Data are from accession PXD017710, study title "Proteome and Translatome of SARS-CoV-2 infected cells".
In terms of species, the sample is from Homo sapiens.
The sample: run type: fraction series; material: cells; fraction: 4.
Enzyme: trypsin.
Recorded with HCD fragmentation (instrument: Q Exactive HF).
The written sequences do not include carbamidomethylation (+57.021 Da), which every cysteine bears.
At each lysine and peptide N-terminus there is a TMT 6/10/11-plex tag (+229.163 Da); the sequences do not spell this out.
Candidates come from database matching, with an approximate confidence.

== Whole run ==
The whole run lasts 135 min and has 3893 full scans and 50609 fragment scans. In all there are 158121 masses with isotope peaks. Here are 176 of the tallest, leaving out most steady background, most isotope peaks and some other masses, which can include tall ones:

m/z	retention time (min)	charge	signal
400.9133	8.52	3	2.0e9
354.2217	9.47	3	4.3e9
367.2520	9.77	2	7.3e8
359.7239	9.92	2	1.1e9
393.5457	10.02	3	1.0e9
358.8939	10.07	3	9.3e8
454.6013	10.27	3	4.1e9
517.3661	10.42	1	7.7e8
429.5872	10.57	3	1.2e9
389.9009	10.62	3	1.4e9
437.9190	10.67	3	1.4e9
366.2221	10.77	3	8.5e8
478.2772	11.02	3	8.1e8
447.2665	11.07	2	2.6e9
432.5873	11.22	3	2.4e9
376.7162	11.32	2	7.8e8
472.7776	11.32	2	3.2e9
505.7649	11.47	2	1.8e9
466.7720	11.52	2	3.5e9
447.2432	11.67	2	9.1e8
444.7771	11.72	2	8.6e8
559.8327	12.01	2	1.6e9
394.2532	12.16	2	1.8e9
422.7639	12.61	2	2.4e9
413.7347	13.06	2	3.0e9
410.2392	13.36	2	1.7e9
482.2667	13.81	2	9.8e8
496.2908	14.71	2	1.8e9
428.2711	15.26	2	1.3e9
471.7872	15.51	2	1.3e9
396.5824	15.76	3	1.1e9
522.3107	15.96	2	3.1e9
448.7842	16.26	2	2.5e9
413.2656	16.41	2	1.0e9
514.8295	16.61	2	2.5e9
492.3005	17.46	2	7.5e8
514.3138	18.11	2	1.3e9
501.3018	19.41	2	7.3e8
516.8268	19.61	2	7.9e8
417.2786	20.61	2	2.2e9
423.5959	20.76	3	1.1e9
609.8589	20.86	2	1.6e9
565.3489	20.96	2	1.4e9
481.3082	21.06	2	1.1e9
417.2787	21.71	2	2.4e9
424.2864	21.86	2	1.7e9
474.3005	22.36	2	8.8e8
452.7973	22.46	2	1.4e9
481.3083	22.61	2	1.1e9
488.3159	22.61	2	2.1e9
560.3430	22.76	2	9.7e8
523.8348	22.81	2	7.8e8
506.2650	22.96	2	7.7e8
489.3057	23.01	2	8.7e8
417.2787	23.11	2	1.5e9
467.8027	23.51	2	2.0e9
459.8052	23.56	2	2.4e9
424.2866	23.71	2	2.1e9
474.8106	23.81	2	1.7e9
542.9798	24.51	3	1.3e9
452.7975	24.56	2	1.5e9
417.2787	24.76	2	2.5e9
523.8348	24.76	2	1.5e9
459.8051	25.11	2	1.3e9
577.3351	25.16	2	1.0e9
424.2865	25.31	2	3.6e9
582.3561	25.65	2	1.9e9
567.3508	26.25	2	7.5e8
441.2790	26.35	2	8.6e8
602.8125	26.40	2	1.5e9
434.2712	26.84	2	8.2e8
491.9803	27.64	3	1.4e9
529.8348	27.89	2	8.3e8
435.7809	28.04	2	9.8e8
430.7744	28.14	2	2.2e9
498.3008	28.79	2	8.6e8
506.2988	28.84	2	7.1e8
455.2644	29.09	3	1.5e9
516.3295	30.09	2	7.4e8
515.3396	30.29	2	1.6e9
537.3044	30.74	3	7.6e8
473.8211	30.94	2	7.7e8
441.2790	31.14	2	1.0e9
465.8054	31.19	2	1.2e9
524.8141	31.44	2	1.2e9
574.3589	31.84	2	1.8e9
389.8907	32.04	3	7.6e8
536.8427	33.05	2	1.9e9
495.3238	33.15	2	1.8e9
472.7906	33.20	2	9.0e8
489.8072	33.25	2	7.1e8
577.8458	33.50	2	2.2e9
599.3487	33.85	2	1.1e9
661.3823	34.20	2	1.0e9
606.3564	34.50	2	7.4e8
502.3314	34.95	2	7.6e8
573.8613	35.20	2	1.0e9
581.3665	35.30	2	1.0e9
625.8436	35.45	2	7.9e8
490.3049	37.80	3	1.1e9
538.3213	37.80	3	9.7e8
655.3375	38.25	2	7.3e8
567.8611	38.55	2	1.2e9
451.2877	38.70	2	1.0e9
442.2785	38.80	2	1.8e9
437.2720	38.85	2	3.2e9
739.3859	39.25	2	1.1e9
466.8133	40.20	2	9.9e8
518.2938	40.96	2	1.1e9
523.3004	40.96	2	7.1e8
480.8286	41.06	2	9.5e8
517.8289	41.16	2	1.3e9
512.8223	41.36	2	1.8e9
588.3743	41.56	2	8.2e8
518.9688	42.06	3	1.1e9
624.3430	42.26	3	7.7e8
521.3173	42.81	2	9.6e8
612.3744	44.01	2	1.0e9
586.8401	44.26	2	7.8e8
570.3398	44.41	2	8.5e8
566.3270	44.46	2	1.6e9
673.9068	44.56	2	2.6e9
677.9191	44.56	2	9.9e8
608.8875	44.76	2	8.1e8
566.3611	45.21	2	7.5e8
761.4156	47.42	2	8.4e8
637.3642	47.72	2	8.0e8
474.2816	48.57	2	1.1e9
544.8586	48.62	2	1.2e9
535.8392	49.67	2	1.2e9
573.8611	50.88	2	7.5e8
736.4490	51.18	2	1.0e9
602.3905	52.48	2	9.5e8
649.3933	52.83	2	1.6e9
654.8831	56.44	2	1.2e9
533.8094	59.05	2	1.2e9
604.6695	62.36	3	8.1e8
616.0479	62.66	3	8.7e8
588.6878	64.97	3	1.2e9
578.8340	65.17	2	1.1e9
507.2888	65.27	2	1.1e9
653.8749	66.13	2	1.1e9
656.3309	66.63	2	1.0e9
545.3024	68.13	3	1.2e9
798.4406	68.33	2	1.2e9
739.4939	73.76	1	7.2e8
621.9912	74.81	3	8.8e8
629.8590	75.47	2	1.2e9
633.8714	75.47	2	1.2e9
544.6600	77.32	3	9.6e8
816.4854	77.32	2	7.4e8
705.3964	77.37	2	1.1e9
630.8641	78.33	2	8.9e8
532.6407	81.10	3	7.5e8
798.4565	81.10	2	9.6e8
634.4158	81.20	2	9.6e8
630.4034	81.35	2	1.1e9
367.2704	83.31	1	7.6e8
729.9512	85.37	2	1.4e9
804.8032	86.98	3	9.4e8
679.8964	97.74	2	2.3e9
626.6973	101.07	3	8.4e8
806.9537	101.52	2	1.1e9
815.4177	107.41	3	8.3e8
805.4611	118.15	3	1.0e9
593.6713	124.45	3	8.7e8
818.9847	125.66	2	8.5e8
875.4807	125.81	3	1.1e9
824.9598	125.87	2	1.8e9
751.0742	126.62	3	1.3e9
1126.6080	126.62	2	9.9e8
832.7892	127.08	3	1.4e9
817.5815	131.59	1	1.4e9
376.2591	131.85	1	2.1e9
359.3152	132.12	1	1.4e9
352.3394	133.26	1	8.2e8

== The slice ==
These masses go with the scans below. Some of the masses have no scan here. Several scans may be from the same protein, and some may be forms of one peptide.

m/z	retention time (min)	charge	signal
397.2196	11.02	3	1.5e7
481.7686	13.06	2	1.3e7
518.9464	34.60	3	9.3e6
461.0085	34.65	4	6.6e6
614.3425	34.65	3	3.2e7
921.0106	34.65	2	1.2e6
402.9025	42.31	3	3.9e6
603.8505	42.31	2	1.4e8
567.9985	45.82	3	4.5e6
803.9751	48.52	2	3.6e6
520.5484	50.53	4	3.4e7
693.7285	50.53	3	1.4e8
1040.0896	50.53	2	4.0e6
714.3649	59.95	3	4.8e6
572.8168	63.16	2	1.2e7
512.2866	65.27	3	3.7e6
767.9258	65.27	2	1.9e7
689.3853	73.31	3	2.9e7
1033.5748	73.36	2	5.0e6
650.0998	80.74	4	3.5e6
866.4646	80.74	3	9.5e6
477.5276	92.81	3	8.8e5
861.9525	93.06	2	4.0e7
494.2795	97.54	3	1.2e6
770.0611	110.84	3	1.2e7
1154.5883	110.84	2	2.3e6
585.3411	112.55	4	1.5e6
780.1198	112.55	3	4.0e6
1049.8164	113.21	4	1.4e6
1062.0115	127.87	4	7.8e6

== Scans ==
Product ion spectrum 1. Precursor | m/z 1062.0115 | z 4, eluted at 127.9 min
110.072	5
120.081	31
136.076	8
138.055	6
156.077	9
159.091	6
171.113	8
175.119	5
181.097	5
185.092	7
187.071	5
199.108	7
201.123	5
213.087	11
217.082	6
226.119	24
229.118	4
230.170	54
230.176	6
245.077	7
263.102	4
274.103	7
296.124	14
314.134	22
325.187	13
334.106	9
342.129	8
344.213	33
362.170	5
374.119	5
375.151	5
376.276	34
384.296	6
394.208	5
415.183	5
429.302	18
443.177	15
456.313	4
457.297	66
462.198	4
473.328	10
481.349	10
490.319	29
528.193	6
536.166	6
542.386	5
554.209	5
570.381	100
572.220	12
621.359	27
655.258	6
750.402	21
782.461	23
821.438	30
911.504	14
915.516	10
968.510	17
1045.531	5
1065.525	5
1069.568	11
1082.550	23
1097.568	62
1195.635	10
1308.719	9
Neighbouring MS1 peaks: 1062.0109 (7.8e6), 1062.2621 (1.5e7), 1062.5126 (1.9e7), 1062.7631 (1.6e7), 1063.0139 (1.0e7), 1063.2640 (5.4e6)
Interpreted peaks: b3 at 570.381 | b2 at 457.297 | b8 at 1097.568 | cleaved tag at 230.170 | y1 at 376.276 | b1 at 344.213 | imm F at 120.081 | y5 at 821.438 | y2 at 490.319 | y3 at 621.359 | b5 at 782.461 | y7 at 1082.550 | int PTD at 314.134 | y4 at 750.402 | a2 at 429.302 | int EPTD at 443.177 | int PTD-H2O at 296.124 | b6 at 911.504 | int PTDEE at 572.220 | int PD at 213.087 | a8 at 1069.568 | y8 at 1195.635 | int DSM at 334.106 | y9 at 1308.719 | int PDE at 342.129 | int PT-CO at 171.113 | int PD-CO at 185.092 | int DE at 245.077 | int PT at 199.108 | int TGD at 274.103 | int TD at 217.082 | int PDEGE at 528.193 | a3 at 542.386 | int IS at 201.123 | int DEE at 374.119 | int PT-H2O at 181.097 | int TTGD at 375.151 | int EG at 187.071 | y7-NH3 at 1065.525 | int DFV at 362.170 | int NFAE at 462.198 | int DI at 229.118 | int DF at 263.102
Peptide call: NILPDEGEPTDEETTGDISDSMDFVLLNFAEMNK
Match confidence: 90%
Source protein: Vacuolar protein sorting-associated protein 35 (VPS35, Q96QK1)

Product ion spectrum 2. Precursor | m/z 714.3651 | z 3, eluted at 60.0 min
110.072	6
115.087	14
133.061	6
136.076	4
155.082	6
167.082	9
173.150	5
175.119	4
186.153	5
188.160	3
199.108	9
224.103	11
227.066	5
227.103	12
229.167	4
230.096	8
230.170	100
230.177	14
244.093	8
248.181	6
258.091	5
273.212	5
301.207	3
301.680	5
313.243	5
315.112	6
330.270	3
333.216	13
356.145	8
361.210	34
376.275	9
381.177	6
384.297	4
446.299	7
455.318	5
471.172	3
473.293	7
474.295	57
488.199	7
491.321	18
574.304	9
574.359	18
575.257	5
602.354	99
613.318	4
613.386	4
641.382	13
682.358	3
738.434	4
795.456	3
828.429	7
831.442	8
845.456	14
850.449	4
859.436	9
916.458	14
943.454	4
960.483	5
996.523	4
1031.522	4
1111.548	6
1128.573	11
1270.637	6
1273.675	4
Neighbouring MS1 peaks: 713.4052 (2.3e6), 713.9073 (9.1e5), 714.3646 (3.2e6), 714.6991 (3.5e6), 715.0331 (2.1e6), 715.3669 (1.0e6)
Interpreted peaks: cleaved tag at 230.170 | b3 at 602.354 | b2 at 474.295 | b1 at 361.210 | a3 at 574.359 | b6 at 916.458 | y5 at 845.456 | a1 at 333.216 | int PADK at 641.382 | int PE at 227.103 | y8 at 1128.573 | b5 at 859.436 | int PE-CO at 199.108 | int PC-CO at 230.096 | a5 at 831.442 | int PEE at 356.145 | y2-H2O at 244.093 | y4 at 488.199 | a2 at 446.299 | int DK at 473.293 | y5-NH3 at 828.429 | int PCG at 315.112 | y1 at 133.061 | int GP at 155.082 | y8-NH3 at 1111.548 | int PPAD at 381.177 | int KP at 455.318 | int PC at 258.091 | y6 at 960.483 | y7 at 1031.522 | int PPADK at 738.434 | y6-NH3 at 943.454 | y9^2 at 613.318 | y4-NH3 at 471.172
Peptide call: MLQPCGPPADKPEEN
Match confidence: 99%
Source protein: Splicing factor 3B subunit 5 (SF3B5, Q9BWJ5)

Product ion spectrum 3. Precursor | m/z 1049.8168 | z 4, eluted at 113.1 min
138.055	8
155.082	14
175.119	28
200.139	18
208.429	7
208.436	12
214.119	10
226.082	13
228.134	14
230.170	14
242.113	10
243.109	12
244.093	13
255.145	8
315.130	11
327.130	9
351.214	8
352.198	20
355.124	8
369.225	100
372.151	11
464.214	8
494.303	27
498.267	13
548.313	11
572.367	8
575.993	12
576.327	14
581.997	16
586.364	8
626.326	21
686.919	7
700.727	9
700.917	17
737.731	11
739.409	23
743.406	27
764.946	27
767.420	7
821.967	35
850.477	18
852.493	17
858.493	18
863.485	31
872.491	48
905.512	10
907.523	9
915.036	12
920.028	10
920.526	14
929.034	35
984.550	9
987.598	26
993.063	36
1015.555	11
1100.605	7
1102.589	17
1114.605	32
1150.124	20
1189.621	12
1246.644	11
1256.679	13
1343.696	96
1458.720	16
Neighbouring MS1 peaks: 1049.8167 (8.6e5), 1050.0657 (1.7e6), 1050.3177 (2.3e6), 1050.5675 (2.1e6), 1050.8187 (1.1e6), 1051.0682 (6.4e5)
Interpreted peaks: y3 at 369.225 | y12 at 1343.696 | b11^2 at 872.491 | b13^2 at 993.063 | b10^2 at 821.967 | b12^2 at 929.034 | b15^2 at 1114.605 | b11-H2O^2 at 863.485 | y1 at 175.119 | b4^2 at 494.303 | b15^3 at 743.406 | b9^2 at 764.946 | b4 at 987.598 | y6 at 739.409 | y5 at 626.326 | b16^2 at 1150.124 | y3-NH3 at 352.198 | int NL-CO at 200.139 | y7 at 852.493 | y9 at 1102.589 | b8^2 at 700.917 | b11^3 at 581.997 | y13 at 1458.720 | int PG at 155.082 | cleaved tag at 230.170 | int NL at 228.134 | b12-NH3^2 at 920.526 | b18^2 at 1256.679 | int NE at 244.093 | int NE-H2O at 226.082 | y4 at 498.267 | int QN at 243.109 | y10 at 1189.621 | y11 at 1246.644 | int NEA at 315.130 | y8 at 1015.555 | int QNE at 372.151 | b10^3 at 548.313 | int PGS at 242.113 | int VN at 214.119 | b12-H2O^2 at 920.028 | b13-NH3^2 at 984.550 | y2-NH3 at 255.145 | b6^2 at 586.364 | y3-H2O at 351.214
Peptide call: KREDAITQQNTIQNEAVNLLDPGSSYLLQEPPR
Match confidence: 99%
Source protein: PRKC apoptosis WT1 regulator protein (PAWR, Q96IZ0)

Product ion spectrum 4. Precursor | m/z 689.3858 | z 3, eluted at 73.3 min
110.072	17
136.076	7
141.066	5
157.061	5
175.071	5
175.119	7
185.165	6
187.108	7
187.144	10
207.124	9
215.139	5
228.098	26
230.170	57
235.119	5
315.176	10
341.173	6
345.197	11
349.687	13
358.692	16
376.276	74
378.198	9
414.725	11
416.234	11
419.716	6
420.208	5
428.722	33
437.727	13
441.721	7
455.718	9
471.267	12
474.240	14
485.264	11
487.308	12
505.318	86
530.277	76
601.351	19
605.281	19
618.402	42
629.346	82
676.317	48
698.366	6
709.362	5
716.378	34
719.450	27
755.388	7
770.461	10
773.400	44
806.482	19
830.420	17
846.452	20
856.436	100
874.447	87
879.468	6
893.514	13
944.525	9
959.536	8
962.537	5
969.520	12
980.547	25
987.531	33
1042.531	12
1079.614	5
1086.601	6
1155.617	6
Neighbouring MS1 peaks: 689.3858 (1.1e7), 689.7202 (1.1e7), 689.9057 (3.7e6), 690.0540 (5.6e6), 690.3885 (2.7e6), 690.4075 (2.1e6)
Interpreted peaks: b7-H2O at 856.436 | b7 at 874.447 | y2 at 505.318 | b4 at 629.346 | b3 at 530.277 | y1 at 376.276 | cleaved tag at 230.170 | b6 at 773.400 | y3 at 618.402 | b5 at 716.378 | b8 at 987.531 | y4 at 719.450 | y7 at 980.547 | a7 at 846.452 | a4 at 601.351 | y5 at 806.482 | y6 at 893.514 | y2-H2O at 487.308 | b8-H2O at 969.520 | b2 at 416.234 | b1 at 345.197 | int TL-CO at 187.144 | a8 at 959.536 | int VS at 187.108 | b6-H2O at 755.388 | b9 at 1086.601 | b10-H2O at 1155.617 | b5-H2O at 698.366 | y8 at 1079.614 | int SS-H2O at 157.061 | y7-H2O at 962.537 | int TL at 215.139 | int SS at 175.071
Peptide call: DANVSGTLVSSSTLEK
Match confidence: 99%
Source protein: PRKC apoptosis WT1 regulator protein (PAWR, Q96IZ0)

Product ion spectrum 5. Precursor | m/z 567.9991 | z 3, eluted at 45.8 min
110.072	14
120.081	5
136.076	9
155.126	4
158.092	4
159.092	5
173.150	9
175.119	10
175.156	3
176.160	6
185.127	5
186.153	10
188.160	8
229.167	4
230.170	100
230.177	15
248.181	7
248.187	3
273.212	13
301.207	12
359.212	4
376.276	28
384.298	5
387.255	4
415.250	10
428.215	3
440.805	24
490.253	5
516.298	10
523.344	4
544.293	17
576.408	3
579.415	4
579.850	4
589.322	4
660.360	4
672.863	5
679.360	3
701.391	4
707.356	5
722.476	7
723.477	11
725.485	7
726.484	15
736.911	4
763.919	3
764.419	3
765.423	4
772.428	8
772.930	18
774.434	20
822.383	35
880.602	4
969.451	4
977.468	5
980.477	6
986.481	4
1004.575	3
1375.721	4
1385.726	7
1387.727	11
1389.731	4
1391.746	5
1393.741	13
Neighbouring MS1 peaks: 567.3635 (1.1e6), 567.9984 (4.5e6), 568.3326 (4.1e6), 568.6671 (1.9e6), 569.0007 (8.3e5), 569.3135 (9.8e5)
Interpreted peaks: cleaved tag at 230.170 | b5 at 822.383 | y1 at 376.276 | y3^2 at 440.805 | b3 at 544.293 | a1 at 273.212 | b1 at 301.207 | b2 at 415.250 | a3 at 516.298 | imm Y at 136.076 | imm F at 120.081 | b4 at 707.356 | b6 at 969.451 | y7^2 at 701.391 | y5^2 at 579.850 | y3 at 880.602 | a2 at 387.255 | a4 at 679.360
Peptide call: ANEYDFKK
Match confidence: 99%
Source protein: Nuclear pore complex protein Nup133 (NUP133, Q8WUM0)

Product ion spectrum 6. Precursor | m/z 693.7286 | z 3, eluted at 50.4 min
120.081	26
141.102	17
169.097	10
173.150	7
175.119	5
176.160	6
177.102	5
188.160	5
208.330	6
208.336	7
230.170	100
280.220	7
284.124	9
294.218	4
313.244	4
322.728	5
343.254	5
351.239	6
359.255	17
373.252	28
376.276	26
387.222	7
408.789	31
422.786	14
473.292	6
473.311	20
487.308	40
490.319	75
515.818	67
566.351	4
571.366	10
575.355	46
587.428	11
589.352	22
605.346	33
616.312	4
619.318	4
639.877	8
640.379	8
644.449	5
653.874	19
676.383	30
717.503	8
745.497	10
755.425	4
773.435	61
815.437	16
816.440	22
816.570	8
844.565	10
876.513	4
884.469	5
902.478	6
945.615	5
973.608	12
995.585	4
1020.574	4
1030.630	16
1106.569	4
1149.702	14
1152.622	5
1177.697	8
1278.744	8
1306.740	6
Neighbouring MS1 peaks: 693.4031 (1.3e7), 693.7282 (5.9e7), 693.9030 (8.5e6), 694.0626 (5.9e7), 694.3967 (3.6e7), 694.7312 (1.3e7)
Interpreted peaks: cleaved tag at 230.170 | y2 at 490.319 | b6^2 at 515.818 | y5 at 773.435 | b5^2 at 487.308 | y3 at 605.346 | y4 at 676.383 | b3^2 at 373.252 | imm F at 120.081 | y1 at 376.276 | b7^2 at 589.352 | b8^2 at 653.874 | int PA-CO at 141.102 | b6 at 1030.630 | a7 at 1149.702 | b4^2 at 422.786 | b5 at 973.608 | b1 at 587.428 | b4 at 844.565 | int PA at 169.097 | b3 at 745.497 | int PAD at 284.124 | a4 at 816.570 | b7 at 1177.697 | a8 at 1278.744 | a3 at 717.503 | y5^2 at 387.222 | y2-NH3 at 473.292 | b8 at 1306.740 | y6 at 902.478 | y6-H2O at 884.469 | b2^2 at 322.728 | b2 at 644.449 | a5 at 945.615 | y5-H2O at 755.425 | b1^2 at 294.218 | y8 at 1106.569
Peptide call: KGTVEGFEPADNK
Match confidence: 99%
Source protein: Signal recognition particle 14 kDa protein (SRP14, P37108)

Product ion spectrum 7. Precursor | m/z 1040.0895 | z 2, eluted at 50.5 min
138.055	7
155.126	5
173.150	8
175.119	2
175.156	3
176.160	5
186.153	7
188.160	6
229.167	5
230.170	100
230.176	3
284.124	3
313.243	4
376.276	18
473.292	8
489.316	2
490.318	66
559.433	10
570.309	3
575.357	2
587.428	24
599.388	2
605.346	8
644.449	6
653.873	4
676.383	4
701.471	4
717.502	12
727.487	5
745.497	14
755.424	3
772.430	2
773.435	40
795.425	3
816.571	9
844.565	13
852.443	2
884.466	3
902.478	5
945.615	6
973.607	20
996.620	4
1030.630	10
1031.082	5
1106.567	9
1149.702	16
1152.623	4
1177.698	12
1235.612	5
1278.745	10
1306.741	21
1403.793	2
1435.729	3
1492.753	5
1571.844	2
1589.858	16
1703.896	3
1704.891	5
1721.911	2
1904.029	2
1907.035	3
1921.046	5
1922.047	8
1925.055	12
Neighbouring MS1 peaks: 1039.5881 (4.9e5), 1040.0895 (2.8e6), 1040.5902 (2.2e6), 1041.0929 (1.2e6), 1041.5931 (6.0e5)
Same neutral mass as scan 6, in a different charge state and at about the same time. The peaks in common include that scan's b8^2, y1, y2, y3, y4, y5, y6 and y8.
Interpreted peaks: cleaved tag at 230.170 | y2 at 490.318 | y5 at 773.435 | b1 at 587.428 | b8 at 1306.741 | b5 at 973.607 | y1 at 376.276 | a7 at 1149.702 | b11 at 1589.858 | b3 at 745.497 | b4 at 844.565 | a3 at 717.502 | b7 at 1177.698 | b6 at 1030.630 | a1 at 559.433 | a8 at 1278.745 | a4 at 816.571 | y8 at 1106.567 | y3 at 605.346 | y2-NH3 at 473.292 | b2 at 644.449 | a5 at 945.615 | b12 iso1 at 1704.891 | y12 at 1492.753 | precursor-H2O^2 at 1031.082 | b3-H2O at 727.487 | y6 at 902.478 | y9 at 1235.612 | b8^2 at 653.873 | y4 at 676.383 | y5-H2O at 755.424 | b11^2 at 795.425 | int PAD at 284.124 | y6-H2O at 884.466 | y11 at 1435.729 | b12 at 1703.896 | b11-H2O at 1571.844 | b9 at 1403.793
Peptide call: KGTVEGFEPADNK
Match confidence: 99%
Source protein: Signal recognition particle 14 kDa protein (SRP14, P37108)

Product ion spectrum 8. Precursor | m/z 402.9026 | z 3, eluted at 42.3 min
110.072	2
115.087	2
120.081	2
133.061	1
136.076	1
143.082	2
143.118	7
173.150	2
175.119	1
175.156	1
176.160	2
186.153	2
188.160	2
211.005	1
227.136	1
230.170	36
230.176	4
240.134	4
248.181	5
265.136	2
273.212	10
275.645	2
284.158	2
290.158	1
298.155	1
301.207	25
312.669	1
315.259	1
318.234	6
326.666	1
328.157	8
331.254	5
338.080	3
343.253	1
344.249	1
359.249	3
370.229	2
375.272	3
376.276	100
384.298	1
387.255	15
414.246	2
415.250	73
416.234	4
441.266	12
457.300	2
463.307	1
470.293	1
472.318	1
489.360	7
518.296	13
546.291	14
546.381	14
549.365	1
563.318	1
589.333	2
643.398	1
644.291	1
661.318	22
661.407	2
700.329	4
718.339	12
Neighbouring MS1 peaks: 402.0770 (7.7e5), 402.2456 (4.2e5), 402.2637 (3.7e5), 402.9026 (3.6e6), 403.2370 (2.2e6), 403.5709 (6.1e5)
Interpreted peaks: y1 at 376.276 | b2 at 415.250 | cleaved tag at 230.170 | b1 at 301.207 | b4 at 661.318 | a2 at 387.255 | y3 at 546.381 | b3 at 546.291 | a3 at 518.296 | b5 at 718.339 | a1 at 273.212 | y2 at 489.360 | b5-H2O at 700.329 | y1-NH3 at 359.249 | y4 at 661.407 | y4-H2O at 643.398 | b4-NH3 at 644.291
Peptide call: ANMDGLK
Match confidence: 99%
Source protein: Signal recognition particle 14 kDa protein (SRP14, P37108)

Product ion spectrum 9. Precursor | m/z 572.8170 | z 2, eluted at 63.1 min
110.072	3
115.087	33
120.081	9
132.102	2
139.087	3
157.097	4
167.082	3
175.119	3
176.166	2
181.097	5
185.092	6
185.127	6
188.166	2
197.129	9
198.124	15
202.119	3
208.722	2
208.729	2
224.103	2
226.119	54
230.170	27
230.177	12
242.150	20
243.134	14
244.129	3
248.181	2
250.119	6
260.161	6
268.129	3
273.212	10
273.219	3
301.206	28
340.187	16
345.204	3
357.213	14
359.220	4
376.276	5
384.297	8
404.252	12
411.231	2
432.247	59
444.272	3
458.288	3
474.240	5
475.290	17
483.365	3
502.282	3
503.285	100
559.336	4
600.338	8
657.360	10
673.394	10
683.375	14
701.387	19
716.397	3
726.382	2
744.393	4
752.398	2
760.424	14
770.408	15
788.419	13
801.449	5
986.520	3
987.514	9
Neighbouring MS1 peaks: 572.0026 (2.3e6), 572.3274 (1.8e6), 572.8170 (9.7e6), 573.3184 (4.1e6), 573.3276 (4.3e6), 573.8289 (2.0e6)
Interpreted peaks: b3 at 503.285 | b2 at 432.247 | int PQ at 226.119 | b1 at 301.206 | cleaved tag at 230.170 | y2-H2O at 242.150 | b5 at 701.387 | a3 at 475.290 | y3-NH3 at 340.187 | int PQ-CO at 198.124 | b6-H2O at 770.408 | y3 at 357.213 | a6 at 760.424 | b5-H2O at 683.375 | y2-NH3 at 243.134 | b6 at 788.419 | a2 at 404.252 | a1 at 273.212 | a5 at 673.394 | b4 at 600.338 | y2 at 260.161 | int SP at 185.092 | int SP-CO at 157.097 | int SP-H2O at 167.082 | y1 at 132.102
Peptide call: AMAPTSPQI
Match confidence: 99%
Source protein: Large ribosomal subunit protein bL9m (MRPL9, Q9BYD2)

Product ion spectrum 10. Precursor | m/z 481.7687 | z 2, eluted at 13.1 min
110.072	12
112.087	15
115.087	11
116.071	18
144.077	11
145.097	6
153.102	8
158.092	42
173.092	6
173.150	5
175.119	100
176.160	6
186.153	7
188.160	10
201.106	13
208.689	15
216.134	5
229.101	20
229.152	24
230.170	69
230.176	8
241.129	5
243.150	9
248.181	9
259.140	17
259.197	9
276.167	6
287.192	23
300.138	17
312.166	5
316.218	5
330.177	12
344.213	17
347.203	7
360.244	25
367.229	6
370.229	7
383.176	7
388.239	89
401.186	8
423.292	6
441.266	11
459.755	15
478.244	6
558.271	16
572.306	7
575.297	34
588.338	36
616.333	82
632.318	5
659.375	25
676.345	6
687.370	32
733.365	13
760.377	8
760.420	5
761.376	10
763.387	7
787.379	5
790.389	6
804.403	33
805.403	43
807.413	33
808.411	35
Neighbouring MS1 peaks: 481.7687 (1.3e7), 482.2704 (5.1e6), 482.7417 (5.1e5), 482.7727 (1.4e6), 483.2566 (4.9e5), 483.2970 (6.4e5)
Interpreted peaks: y1 at 175.119 | b2 at 388.239 | b4 at 616.333 | cleaved tag at 230.170 | y1-NH3 at 158.092 | a4 at 588.338 | y5 at 575.297 | b5 at 687.370 | a2 at 360.244 | a5 at 659.375 | b1 at 287.192 | int PM at 229.101 | int PMA at 300.138 | y2-NH3 at 259.140 | y5-NH3 at 558.271 | imm R-NH3 at 112.087 | int PM-CO at 201.106 | y3-NH3 at 330.177 | a1 at 259.197 | int TPMA at 401.186 | b2-H2O at 370.229 | y3 at 347.203 | y2 at 276.167 | int AT at 173.092 | y6 at 676.345 | y4 at 478.244 | int AT-CO at 145.097
Peptide call: GTPMATR
Match confidence: 99%
Source protein: Nuclear pore complex protein Nup133 (NUP133, Q8WUM0)

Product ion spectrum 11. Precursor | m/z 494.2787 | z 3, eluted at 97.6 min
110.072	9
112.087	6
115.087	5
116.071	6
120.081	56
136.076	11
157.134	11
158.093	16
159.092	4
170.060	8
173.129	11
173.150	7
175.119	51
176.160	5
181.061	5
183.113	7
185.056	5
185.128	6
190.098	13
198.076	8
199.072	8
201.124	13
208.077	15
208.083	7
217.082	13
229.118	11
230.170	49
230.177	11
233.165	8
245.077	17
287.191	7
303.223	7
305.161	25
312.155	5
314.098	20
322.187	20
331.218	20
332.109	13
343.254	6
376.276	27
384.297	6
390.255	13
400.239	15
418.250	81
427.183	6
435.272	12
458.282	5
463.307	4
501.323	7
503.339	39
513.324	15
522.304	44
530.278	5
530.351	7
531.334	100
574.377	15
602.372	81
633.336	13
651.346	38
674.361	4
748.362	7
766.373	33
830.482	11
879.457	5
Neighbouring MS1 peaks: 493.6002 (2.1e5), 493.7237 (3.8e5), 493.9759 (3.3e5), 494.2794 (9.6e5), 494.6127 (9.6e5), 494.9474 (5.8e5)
Interpreted peaks: b3 at 531.334 | b2 at 418.250 | b4 at 602.372 | imm F at 120.081 | y1 at 175.119 | cleaved tag at 230.170 | y4 at 522.304 | a3 at 503.339 | y5 at 651.346 | y6 at 766.373 | y2-NH3 at 305.161 | b1 at 331.218 | int DES-H2O at 314.098 | y2 at 322.187 | int DE at 245.077 | y1-NH3 at 158.093 | a4 at 574.377 | b3-H2O at 513.324 | b2-H2O at 400.239 | a2 at 390.255 | int SL at 201.124 | y5-H2O at 633.336 | int ES at 217.082 | int DES at 332.109 | y3 at 435.272 | b6 at 830.482 | int SL-CO at 173.129 | int LD at 229.118 | int LA-CO at 157.134 | int ES-H2O at 199.072 | int SL-H2O at 183.113 | y6-H2O at 748.362 | a1 at 303.223 | imm R-NH3 at 112.087 | int LA at 185.128 | y7 at 879.457
Peptide call: TSLALDESLFR
Match confidence: 99%
Source protein: Polyadenylate-binding protein 2 (PABPN1, Q86U42) (or a close relative)

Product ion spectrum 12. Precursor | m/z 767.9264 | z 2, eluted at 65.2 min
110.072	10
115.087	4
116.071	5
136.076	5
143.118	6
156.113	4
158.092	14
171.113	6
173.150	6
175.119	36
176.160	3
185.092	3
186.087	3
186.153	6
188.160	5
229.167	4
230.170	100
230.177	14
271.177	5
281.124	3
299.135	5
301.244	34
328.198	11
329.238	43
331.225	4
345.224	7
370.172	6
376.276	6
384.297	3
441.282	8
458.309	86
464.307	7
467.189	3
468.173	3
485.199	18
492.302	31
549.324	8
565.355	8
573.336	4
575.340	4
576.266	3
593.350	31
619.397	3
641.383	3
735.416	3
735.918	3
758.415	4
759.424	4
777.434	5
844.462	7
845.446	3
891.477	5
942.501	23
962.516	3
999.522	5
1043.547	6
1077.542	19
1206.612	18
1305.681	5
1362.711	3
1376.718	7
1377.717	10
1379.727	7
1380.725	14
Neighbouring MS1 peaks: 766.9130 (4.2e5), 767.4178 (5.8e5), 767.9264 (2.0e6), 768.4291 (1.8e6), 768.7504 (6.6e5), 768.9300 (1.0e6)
Interpreted peaks: cleaved tag at 230.170 | y4 at 458.309 | b1 at 329.238 | y1 at 175.119 | a1 at 301.244 | b2 at 492.302 | b3 at 593.350 | y9 at 942.501 | b8 at 1077.542 | int PSNAD at 485.199 | y11 at 1206.612 | y1-NH3 at 158.092 | y3-NH3 at 328.198 | a3 at 565.355 | y4-NH3 at 441.282 | y3 at 345.224 | a2 at 464.307 | y10 at 1043.547 | int IG at 171.113 | int PSNA at 370.172 | int IG-CO at 143.118 | int PSN at 299.135 | b6 at 891.477 | b5 at 777.434 | y2-NH3 at 271.177 | imm Y at 136.076 | b3-H2O at 575.340 | y5 at 573.336 | y7 at 758.415 | y8 at 845.446 | b7 at 962.516 | int PSN-H2O at 281.124 | int NA at 186.087 | int PS at 185.092
Peptide call: VYTPSNADIGLR
Match confidence: 99%
Source protein: 2',5'-phosphodiesterase 12 (PDE12, Q6L8Q7)

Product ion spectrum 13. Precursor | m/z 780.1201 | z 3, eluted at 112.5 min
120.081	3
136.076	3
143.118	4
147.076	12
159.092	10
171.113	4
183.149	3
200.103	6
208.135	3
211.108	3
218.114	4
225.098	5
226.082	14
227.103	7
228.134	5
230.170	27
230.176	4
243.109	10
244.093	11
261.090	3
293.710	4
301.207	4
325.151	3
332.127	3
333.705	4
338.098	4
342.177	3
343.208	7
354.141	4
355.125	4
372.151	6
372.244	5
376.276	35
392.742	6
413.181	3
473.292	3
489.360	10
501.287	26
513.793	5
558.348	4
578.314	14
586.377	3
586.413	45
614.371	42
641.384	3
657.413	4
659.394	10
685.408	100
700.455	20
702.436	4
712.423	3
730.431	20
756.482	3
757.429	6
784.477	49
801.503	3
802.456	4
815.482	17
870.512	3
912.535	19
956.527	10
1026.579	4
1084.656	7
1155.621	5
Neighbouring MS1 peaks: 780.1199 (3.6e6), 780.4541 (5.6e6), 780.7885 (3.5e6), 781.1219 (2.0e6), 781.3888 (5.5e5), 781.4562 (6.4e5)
Interpreted peaks: b5 at 685.408 | b6 at 784.477 | y3 at 586.413 | b4 at 614.371 | y1 at 376.276 | cleaved tag at 230.170 | b3 at 501.287 | y4 at 700.455 | b7 at 912.535 | y5 at 815.482 | int NE-H2O at 226.082 | int NE at 244.093 | y2 at 489.360 | int QN at 243.109 | y8 at 1084.656 | int QNE at 372.151 | int VQ at 228.134 | b2 at 372.244 | b9 at 1155.621 | int AV-CO at 143.118 | b8 at 1026.579 | a5 at 657.413 | b1 at 301.207 | int QNE-H2O at 354.141 | y3^2 at 293.710 | int AV at 171.113 | a6 at 756.482 | a4 at 586.377 | a3 at 473.292 | int VQN at 342.177
Peptide call: AAELAVQNEVGLVDNPLK
Match confidence: 99%
Source protein: DnaJ homolog subfamily C member 17 (DNAJC17, Q9NVM6)

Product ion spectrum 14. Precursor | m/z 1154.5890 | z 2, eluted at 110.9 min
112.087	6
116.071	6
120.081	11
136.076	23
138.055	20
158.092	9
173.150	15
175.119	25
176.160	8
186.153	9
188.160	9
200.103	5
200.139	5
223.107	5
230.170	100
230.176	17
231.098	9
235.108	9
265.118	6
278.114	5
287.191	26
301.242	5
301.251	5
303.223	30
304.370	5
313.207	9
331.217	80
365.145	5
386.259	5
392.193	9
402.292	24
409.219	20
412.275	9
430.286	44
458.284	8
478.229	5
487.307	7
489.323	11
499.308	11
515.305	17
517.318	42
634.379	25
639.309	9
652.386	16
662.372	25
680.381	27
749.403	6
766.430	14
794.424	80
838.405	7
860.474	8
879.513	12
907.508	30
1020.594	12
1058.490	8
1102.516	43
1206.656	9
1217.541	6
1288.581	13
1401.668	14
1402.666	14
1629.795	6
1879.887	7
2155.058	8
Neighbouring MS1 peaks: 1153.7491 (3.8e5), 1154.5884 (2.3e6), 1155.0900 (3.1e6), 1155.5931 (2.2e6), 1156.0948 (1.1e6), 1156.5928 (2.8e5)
Interpreted peaks: cleaved tag at 230.170 | b5 at 794.424 | b1 at 331.217 | b2 at 430.286 | y9 at 1102.516 | b3 at 517.318 | a1 at 303.223 | b6 at 907.508 | b4 at 680.381 | y1 at 175.119 | b4-H2O at 662.372 | a2 at 402.292 | imm Y at 136.076 | y3 at 409.219 | a4 at 652.386 | a5 at 766.430 | y12 iso1 at 1402.666 | y12 at 1401.668 | y11 at 1288.581 | b7 at 1020.594 | a6 at 879.513 | imm F at 120.081 | b3-H2O at 499.308 | a3 at 489.323 | b2-H2O at 412.275 | int YA at 235.108 | y1-NH3 at 158.092 | y5 at 639.309 | int TE at 231.098 | b9 at 1206.656 | y3-NH3 at 392.193 | y7 at 838.405 | y10 at 1217.541 | int TY at 265.118 | imm R-NH3 at 112.087 | int YN at 278.114 | int AQ at 200.103 | int SYNI at 478.229 | int SYN at 365.145
Peptide call: TVSYNILADTYAQTEFSR
Match confidence: 99%
Source protein: 2',5'-phosphodiesterase 12 (PDE12, Q6L8Q7)

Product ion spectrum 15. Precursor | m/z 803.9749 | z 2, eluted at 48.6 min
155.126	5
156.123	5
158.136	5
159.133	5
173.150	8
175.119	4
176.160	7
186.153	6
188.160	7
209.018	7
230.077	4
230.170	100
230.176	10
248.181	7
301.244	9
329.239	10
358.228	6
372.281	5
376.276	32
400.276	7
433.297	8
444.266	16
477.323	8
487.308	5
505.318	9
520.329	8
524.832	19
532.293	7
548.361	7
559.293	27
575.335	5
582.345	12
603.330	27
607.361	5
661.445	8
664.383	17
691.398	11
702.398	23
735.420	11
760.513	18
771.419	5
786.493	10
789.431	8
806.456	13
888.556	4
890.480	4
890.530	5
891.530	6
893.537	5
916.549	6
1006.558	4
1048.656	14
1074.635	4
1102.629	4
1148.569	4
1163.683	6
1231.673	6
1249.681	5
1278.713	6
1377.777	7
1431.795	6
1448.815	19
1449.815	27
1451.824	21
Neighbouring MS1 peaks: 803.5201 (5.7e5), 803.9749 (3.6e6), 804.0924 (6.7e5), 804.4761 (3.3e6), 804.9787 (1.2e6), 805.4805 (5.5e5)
Interpreted peaks: cleaved tag at 230.170 | y1 at 376.276 | b3 at 559.293 | y4^2 at 524.832 | b2 at 444.266 | y4 at 1048.656 | y5^2 at 582.345 | y3 at 691.398 | b1 at 329.239 | a1 at 301.244 | y2 at 505.318 | b6 at 1231.673 | y5 at 1163.683 | y6 at 1278.713 | b4 at 916.549 | y2-H2O at 487.308 | a5 at 1074.635 | b5 at 1102.629 | a4 at 888.556
Peptide call: VDDKWEK
Match confidence: 99%
Source protein: Vacuolar protein sorting-associated protein 35 (VPS35, Q96QK1)

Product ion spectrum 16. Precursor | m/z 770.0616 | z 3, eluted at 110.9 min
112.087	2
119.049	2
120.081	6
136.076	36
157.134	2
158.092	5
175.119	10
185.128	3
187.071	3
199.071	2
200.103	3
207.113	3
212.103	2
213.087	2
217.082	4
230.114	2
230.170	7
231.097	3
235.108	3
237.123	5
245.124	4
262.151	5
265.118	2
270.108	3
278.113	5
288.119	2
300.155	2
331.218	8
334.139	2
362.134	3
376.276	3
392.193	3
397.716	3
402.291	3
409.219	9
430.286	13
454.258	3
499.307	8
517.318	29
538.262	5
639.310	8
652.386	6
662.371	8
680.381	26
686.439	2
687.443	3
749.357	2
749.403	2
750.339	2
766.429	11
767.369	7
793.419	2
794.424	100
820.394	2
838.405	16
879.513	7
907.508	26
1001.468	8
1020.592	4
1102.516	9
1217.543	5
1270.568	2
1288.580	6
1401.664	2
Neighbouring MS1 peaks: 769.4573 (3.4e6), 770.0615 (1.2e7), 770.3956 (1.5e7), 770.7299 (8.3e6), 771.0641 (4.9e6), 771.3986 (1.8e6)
The same neutral mass as scan 14, at another charge and at about the same time. Recurring here: that scan's y1, y3, y5, y7, y9, y10, y11 and y12.
Interpreted peaks: b5 at 794.424 | imm Y at 136.076 | b3 at 517.318 | b6 at 907.508 | b4 at 680.381 | y7 at 838.405 | b2 at 430.286 | a5 at 766.429 | y1 at 175.119 | y9 at 1102.516 | y3 at 409.219 | b3-H2O at 499.307 | b1 at 331.218 | y8 at 1001.468 | b4-H2O at 662.371 | y5 at 639.310 | a6 at 879.513 | y6 at 767.369 | cleaved tag at 230.170 | imm F at 120.081 | a4 at 652.386 | y11 at 1288.580 | int TY-CO at 237.123 | y10 at 1217.543 | int YN at 278.113 | y2 at 262.151 | y1-NH3 at 158.092 | y4 at 538.262 | y2-NH3 at 245.124 | int DT at 217.082 | b7 at 1020.592 | int AQ at 200.103 | int TE at 231.097 | y3-NH3 at 392.193 | int YA at 235.108 | int AD at 187.071 | int YA-CO at 207.113 | int LA at 185.128 | int ADT-H2O at 270.108 | a2 at 402.291 | int TE-H2O at 213.087 | y6-NH3 at 750.339 | int TY at 265.118 | int LA-CO at 157.134 | int LAD at 300.155 | imm R-NH3 at 112.087 | int ADT at 288.119 | y11-H2O at 1270.568 | int QT-H2O at 212.103 | y6-H2O at 749.357 | y7-H2O at 820.394 | int QT at 230.114 | int DT-H2O at 199.071 | y12 at 1401.664
Peptide call: TVSYNILADTYAQTEFSR
Match confidence: 99%
Source protein: 2',5'-phosphodiesterase 12 (PDE12, Q6L8Q7)

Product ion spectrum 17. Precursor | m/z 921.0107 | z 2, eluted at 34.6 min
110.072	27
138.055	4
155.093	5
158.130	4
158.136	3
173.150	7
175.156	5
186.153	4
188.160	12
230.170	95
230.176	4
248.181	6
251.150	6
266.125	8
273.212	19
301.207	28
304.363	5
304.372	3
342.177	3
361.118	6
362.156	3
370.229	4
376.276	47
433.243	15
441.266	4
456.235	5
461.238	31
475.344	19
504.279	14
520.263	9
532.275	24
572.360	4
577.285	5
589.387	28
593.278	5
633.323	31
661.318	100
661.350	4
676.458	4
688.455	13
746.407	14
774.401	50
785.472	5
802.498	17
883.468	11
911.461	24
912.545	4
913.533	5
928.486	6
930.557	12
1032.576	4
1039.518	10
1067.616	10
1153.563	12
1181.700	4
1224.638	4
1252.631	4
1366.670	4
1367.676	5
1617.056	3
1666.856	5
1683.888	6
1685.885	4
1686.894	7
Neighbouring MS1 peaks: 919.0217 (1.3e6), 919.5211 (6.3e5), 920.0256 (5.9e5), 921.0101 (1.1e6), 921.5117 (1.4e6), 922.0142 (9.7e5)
Interpreted peaks: b4 at 661.318 | cleaved tag at 230.170 | b5 at 774.401 | y1 at 376.276 | a4 at 633.323 | b2 at 461.238 | y3 at 589.387 | b1 at 301.207 | imm H at 110.072 | b3 at 532.275 | b6 at 911.461 | a1 at 273.212 | y2 at 475.344 | y5 at 802.498 | a2 at 433.243 | a3 at 504.279 | a5 at 746.407 | y4 at 688.455 | y6 at 930.557 | b8 at 1153.563 | a6 at 883.468 | b7 at 1039.518 | y7 at 1067.616 | b7^2 at 520.263 | int HQ at 266.125 | int CAE at 361.118 | int LH at 251.150 | b8^2 at 577.285 | y6-NH3 at 913.533 | b6^2 at 456.235 | y5-NH3 at 785.472 | b10 iso1 at 1367.676 | b10 at 1366.670 | b9 at 1252.631 | y3-NH3 at 572.360 | a9 at 1224.638 | int QNV at 342.177
Peptide call: ACAELHQNVNVK
Match confidence: 99%
Source protein: Vacuolar protein sorting-associated protein 35 (VPS35, Q96QK1)

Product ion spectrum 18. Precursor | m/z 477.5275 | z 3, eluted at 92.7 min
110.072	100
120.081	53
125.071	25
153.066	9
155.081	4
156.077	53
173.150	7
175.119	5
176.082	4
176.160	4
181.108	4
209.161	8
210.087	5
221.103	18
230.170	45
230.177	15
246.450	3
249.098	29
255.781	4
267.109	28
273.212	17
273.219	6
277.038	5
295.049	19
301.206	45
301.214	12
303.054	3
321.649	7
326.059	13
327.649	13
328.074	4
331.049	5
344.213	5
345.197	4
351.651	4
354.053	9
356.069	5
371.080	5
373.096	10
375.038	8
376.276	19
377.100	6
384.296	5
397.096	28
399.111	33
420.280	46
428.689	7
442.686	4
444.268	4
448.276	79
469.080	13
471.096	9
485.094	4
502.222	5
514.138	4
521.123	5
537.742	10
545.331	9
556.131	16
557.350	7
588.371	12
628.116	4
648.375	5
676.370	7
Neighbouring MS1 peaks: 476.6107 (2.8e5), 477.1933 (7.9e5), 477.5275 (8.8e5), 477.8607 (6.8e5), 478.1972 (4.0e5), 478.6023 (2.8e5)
Interpreted peaks: none
Peptide call: unknown

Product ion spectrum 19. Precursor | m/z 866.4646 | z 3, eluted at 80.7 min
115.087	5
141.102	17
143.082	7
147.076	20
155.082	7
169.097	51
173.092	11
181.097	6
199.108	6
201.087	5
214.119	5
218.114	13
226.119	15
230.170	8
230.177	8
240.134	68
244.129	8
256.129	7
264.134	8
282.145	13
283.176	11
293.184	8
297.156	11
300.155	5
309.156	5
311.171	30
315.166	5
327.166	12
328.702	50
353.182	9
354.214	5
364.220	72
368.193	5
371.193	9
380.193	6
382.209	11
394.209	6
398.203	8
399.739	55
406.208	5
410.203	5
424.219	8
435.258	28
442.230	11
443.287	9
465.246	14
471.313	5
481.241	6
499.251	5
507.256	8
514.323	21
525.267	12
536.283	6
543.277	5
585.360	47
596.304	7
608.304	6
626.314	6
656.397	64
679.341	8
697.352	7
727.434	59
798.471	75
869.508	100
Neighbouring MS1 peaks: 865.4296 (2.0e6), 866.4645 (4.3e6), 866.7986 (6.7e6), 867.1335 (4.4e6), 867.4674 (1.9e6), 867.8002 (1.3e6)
Interpreted peaks: b9 at 869.508 | b8 at 798.471 | int AAP at 240.134 | b6 at 656.397 | b7 at 727.434 | b5 at 585.360 | int AAAP at 311.171 | b4 at 514.323 | y1 at 147.076 | int AAT-H2O at 226.119 | y2 at 218.114 | int PTT-H2O at 282.145 | int PAAAA at 382.209 | int PTTAA at 442.230 | int TAPT at 371.193 | b3 at 443.287 | int AAT at 244.129 | cleaved tag at 230.170 | y2-NH3 at 201.087 | int AAAT at 315.166 | int AAA at 214.119 | int PTT at 300.155 | int PTTAAT at 543.277
Peptide call: AAAAAAAAAPAAAATAPTTAATTAATAAQ
Match confidence: 90%
Source protein: Signal recognition particle 14 kDa protein (SRP14, P37108)

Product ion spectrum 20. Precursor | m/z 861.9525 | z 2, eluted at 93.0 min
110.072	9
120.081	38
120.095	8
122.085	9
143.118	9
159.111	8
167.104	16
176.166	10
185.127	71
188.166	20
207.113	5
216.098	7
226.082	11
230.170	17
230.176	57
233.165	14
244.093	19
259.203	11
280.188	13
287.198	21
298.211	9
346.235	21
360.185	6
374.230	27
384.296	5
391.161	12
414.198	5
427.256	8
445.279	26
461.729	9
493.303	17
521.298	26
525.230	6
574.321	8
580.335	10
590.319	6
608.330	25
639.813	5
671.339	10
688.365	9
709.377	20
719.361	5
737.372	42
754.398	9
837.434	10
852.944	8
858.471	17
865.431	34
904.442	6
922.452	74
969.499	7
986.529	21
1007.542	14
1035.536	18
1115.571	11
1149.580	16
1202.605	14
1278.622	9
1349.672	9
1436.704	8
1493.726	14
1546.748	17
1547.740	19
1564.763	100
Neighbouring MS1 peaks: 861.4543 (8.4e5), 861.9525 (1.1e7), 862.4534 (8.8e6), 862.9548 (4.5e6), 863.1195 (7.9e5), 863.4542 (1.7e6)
Interpreted peaks: none
Peptide call: no confident match

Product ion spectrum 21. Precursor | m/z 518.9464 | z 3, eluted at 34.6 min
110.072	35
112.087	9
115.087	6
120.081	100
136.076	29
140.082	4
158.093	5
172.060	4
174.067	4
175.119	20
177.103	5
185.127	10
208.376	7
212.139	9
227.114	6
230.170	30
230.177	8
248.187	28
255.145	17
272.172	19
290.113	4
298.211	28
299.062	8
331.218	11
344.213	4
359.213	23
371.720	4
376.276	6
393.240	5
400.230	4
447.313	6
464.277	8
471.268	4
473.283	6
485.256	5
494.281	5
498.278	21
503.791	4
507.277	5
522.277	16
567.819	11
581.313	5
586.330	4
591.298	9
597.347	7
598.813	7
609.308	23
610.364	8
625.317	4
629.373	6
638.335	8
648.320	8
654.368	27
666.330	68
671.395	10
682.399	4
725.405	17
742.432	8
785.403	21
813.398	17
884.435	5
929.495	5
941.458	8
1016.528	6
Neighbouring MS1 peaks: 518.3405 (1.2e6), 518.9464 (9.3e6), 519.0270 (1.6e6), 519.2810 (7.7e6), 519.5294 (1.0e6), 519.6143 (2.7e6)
Interpreted peaks: imm F at 120.081 | b4 at 666.330 | cleaved tag at 230.170 | imm Y at 136.076 | y6-NH3 at 654.368 | b1 at 359.213 | b3 at 609.308 | y4-NH3 at 498.278 | a5 at 785.403 | y1 at 175.119 | y2 at 272.172 | y2-NH3 at 255.145 | b5 at 813.398 | y7-NH3 at 725.405 | b2 at 522.277 | a1 at 331.218 | y6 at 671.395 | imm R-NH3 at 112.087 | b3-H2O at 591.298 | a4 at 638.335 | y7 at 742.432 | b7 at 941.458 | b4-H2O at 648.320 | y11^2 at 598.813 | y5-NH3 at 597.347 | y10-NH3 at 1016.528 | b6 at 884.435 | a2 at 494.281 | y9-NH3 at 929.495 | a3 at 581.313 | y1-NH3 at 158.093 | int GVSR at 400.230 | y7^2 at 371.720
Peptide call: EYSGFAGVSRPR
Match confidence: 99%
Source protein: Bcl-2-associated transcription factor 1 (BCLAF1, Q9NYF8)

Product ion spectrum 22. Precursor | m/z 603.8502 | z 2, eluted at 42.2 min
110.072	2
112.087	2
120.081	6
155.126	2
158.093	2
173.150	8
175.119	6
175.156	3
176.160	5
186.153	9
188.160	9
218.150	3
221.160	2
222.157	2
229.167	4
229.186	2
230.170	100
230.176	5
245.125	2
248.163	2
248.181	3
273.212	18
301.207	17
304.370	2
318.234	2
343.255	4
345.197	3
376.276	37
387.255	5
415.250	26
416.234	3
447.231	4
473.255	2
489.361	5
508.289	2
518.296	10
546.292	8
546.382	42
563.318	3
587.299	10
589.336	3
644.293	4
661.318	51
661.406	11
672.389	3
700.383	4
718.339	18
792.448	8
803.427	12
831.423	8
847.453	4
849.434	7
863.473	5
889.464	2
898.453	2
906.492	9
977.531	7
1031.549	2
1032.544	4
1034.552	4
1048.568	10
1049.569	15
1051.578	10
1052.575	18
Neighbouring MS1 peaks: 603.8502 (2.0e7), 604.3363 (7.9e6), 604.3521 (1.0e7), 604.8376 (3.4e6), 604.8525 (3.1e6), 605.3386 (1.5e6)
Same neutral mass as scan 8, in a different charge state and at about the same time. Recurring here: that scan's b2, b3, b4, b5, y1, y2, y3 and y4.
Interpreted peaks: cleaved tag at 230.170 | b4 at 661.318 | y3 at 546.382 | y1 at 376.276 | b2 at 415.250 | a1 at 273.212 | b5 at 718.339 | b1 at 301.207 | a6 at 803.427 | y4 at 661.406 | a3 at 518.296 | y6 at 906.492 | b6 at 831.423 | b3 at 546.292 | y5 at 792.448 | a2 at 387.255 | y2 at 489.361 | b4-NH3 at 644.293 | y6-NH3 at 889.464
Peptide call: ANMDGLK
Match confidence: 99%
Source protein: Signal recognition particle 14 kDa protein (SRP14, P37108)

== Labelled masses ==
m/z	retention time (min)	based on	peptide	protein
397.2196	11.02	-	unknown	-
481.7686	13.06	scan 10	GTPMATR	NUP133
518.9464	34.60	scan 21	EYSGFAGVSRPR	BCLAF1
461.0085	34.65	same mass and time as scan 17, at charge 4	ACAELHQNVNVK	VPS35
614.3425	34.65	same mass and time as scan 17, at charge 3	ACAELHQNVNVK	VPS35
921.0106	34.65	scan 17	ACAELHQNVNVK	VPS35
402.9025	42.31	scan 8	ANMDGLK	SRP14
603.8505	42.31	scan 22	ANMDGLK	SRP14
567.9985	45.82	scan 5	ANEYDFKK	NUP133
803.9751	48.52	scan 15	VDDKWEK	VPS35
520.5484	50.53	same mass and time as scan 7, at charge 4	KGTVEGFEPADNK	SRP14
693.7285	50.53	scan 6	KGTVEGFEPADNK	SRP14
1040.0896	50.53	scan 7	KGTVEGFEPADNK	SRP14
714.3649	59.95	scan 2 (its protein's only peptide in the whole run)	MLQPCGPPADKPEEN	SF3B5 (rests on one peptide)
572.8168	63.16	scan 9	AMAPTSPQI	MRPL9
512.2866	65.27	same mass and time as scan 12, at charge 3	VYTPSNADIGLR	PDE12
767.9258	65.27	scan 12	VYTPSNADIGLR	PDE12
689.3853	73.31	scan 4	DANVSGTLVSSSTLEK	PAWR
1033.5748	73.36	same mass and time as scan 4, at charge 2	DANVSGTLVSSSTLEK	PAWR
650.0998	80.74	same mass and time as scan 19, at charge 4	AAAAAAAAAPAAAATAPTTAATTAATAAQ	SRP14
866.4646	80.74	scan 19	AAAAAAAAAPAAAATAPTTAATTAATAAQ	SRP14
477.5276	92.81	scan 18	unknown	-
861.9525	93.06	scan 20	unknown	-
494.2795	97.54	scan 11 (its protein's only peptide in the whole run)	TSLALDESLFR	PABPN1 (or a close relative) (rests on one peptide)
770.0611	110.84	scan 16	TVSYNILADTYAQTEFSR	PDE12
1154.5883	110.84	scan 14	TVSYNILADTYAQTEFSR	PDE12
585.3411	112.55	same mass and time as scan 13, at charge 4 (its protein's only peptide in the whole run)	AAELAVQNEVGLVDNPLK	DNAJC17 (rests on one peptide)
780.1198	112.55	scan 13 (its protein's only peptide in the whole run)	AAELAVQNEVGLVDNPLK	DNAJC17 (rests on one peptide)
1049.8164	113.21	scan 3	KREDAITQQNTIQNEAVNLLDPGSSYLLQEPPR	PAWR
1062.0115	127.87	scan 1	NILPDEGEPTDEETTGDISDSMDFVLLNFAEMNK	VPS35

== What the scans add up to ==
- Scans 1, 15 and 17: 3 peptides of Vacuolar protein sorting-associated protein 35 (VPS35, Q96QK1). These scans cover residues 159-192, 285-296 and 549-555 of its 796 residues.
- Scans 3 and 4: 2 peptides of PRKC apoptosis WT1 regulator protein (PAWR, Q96IZ0). These scans cover residues 188-220 and 255-270 of its 340 residues.
- Scans 5 and 10: 2 peptides of Nuclear pore complex protein Nup133 (NUP133, Q8WUM0). These scans cover residues 631-637 and 1043-1050 of its 1156 residues.
- Scans 6, 7, 8, 19 and 22: 3 peptides of Signal recognition particle 14 kDa protein (SRP14, P37108). These scans cover residues 43-55, 89-95 and 108-136 of its 136 residues.
- Scans 12, 14 and 16: 2 peptides of 2',5'-phosphodiesterase 12 (PDE12, Q6L8Q7). These scans cover residues 234-245 and 297-314 of its 609 residues.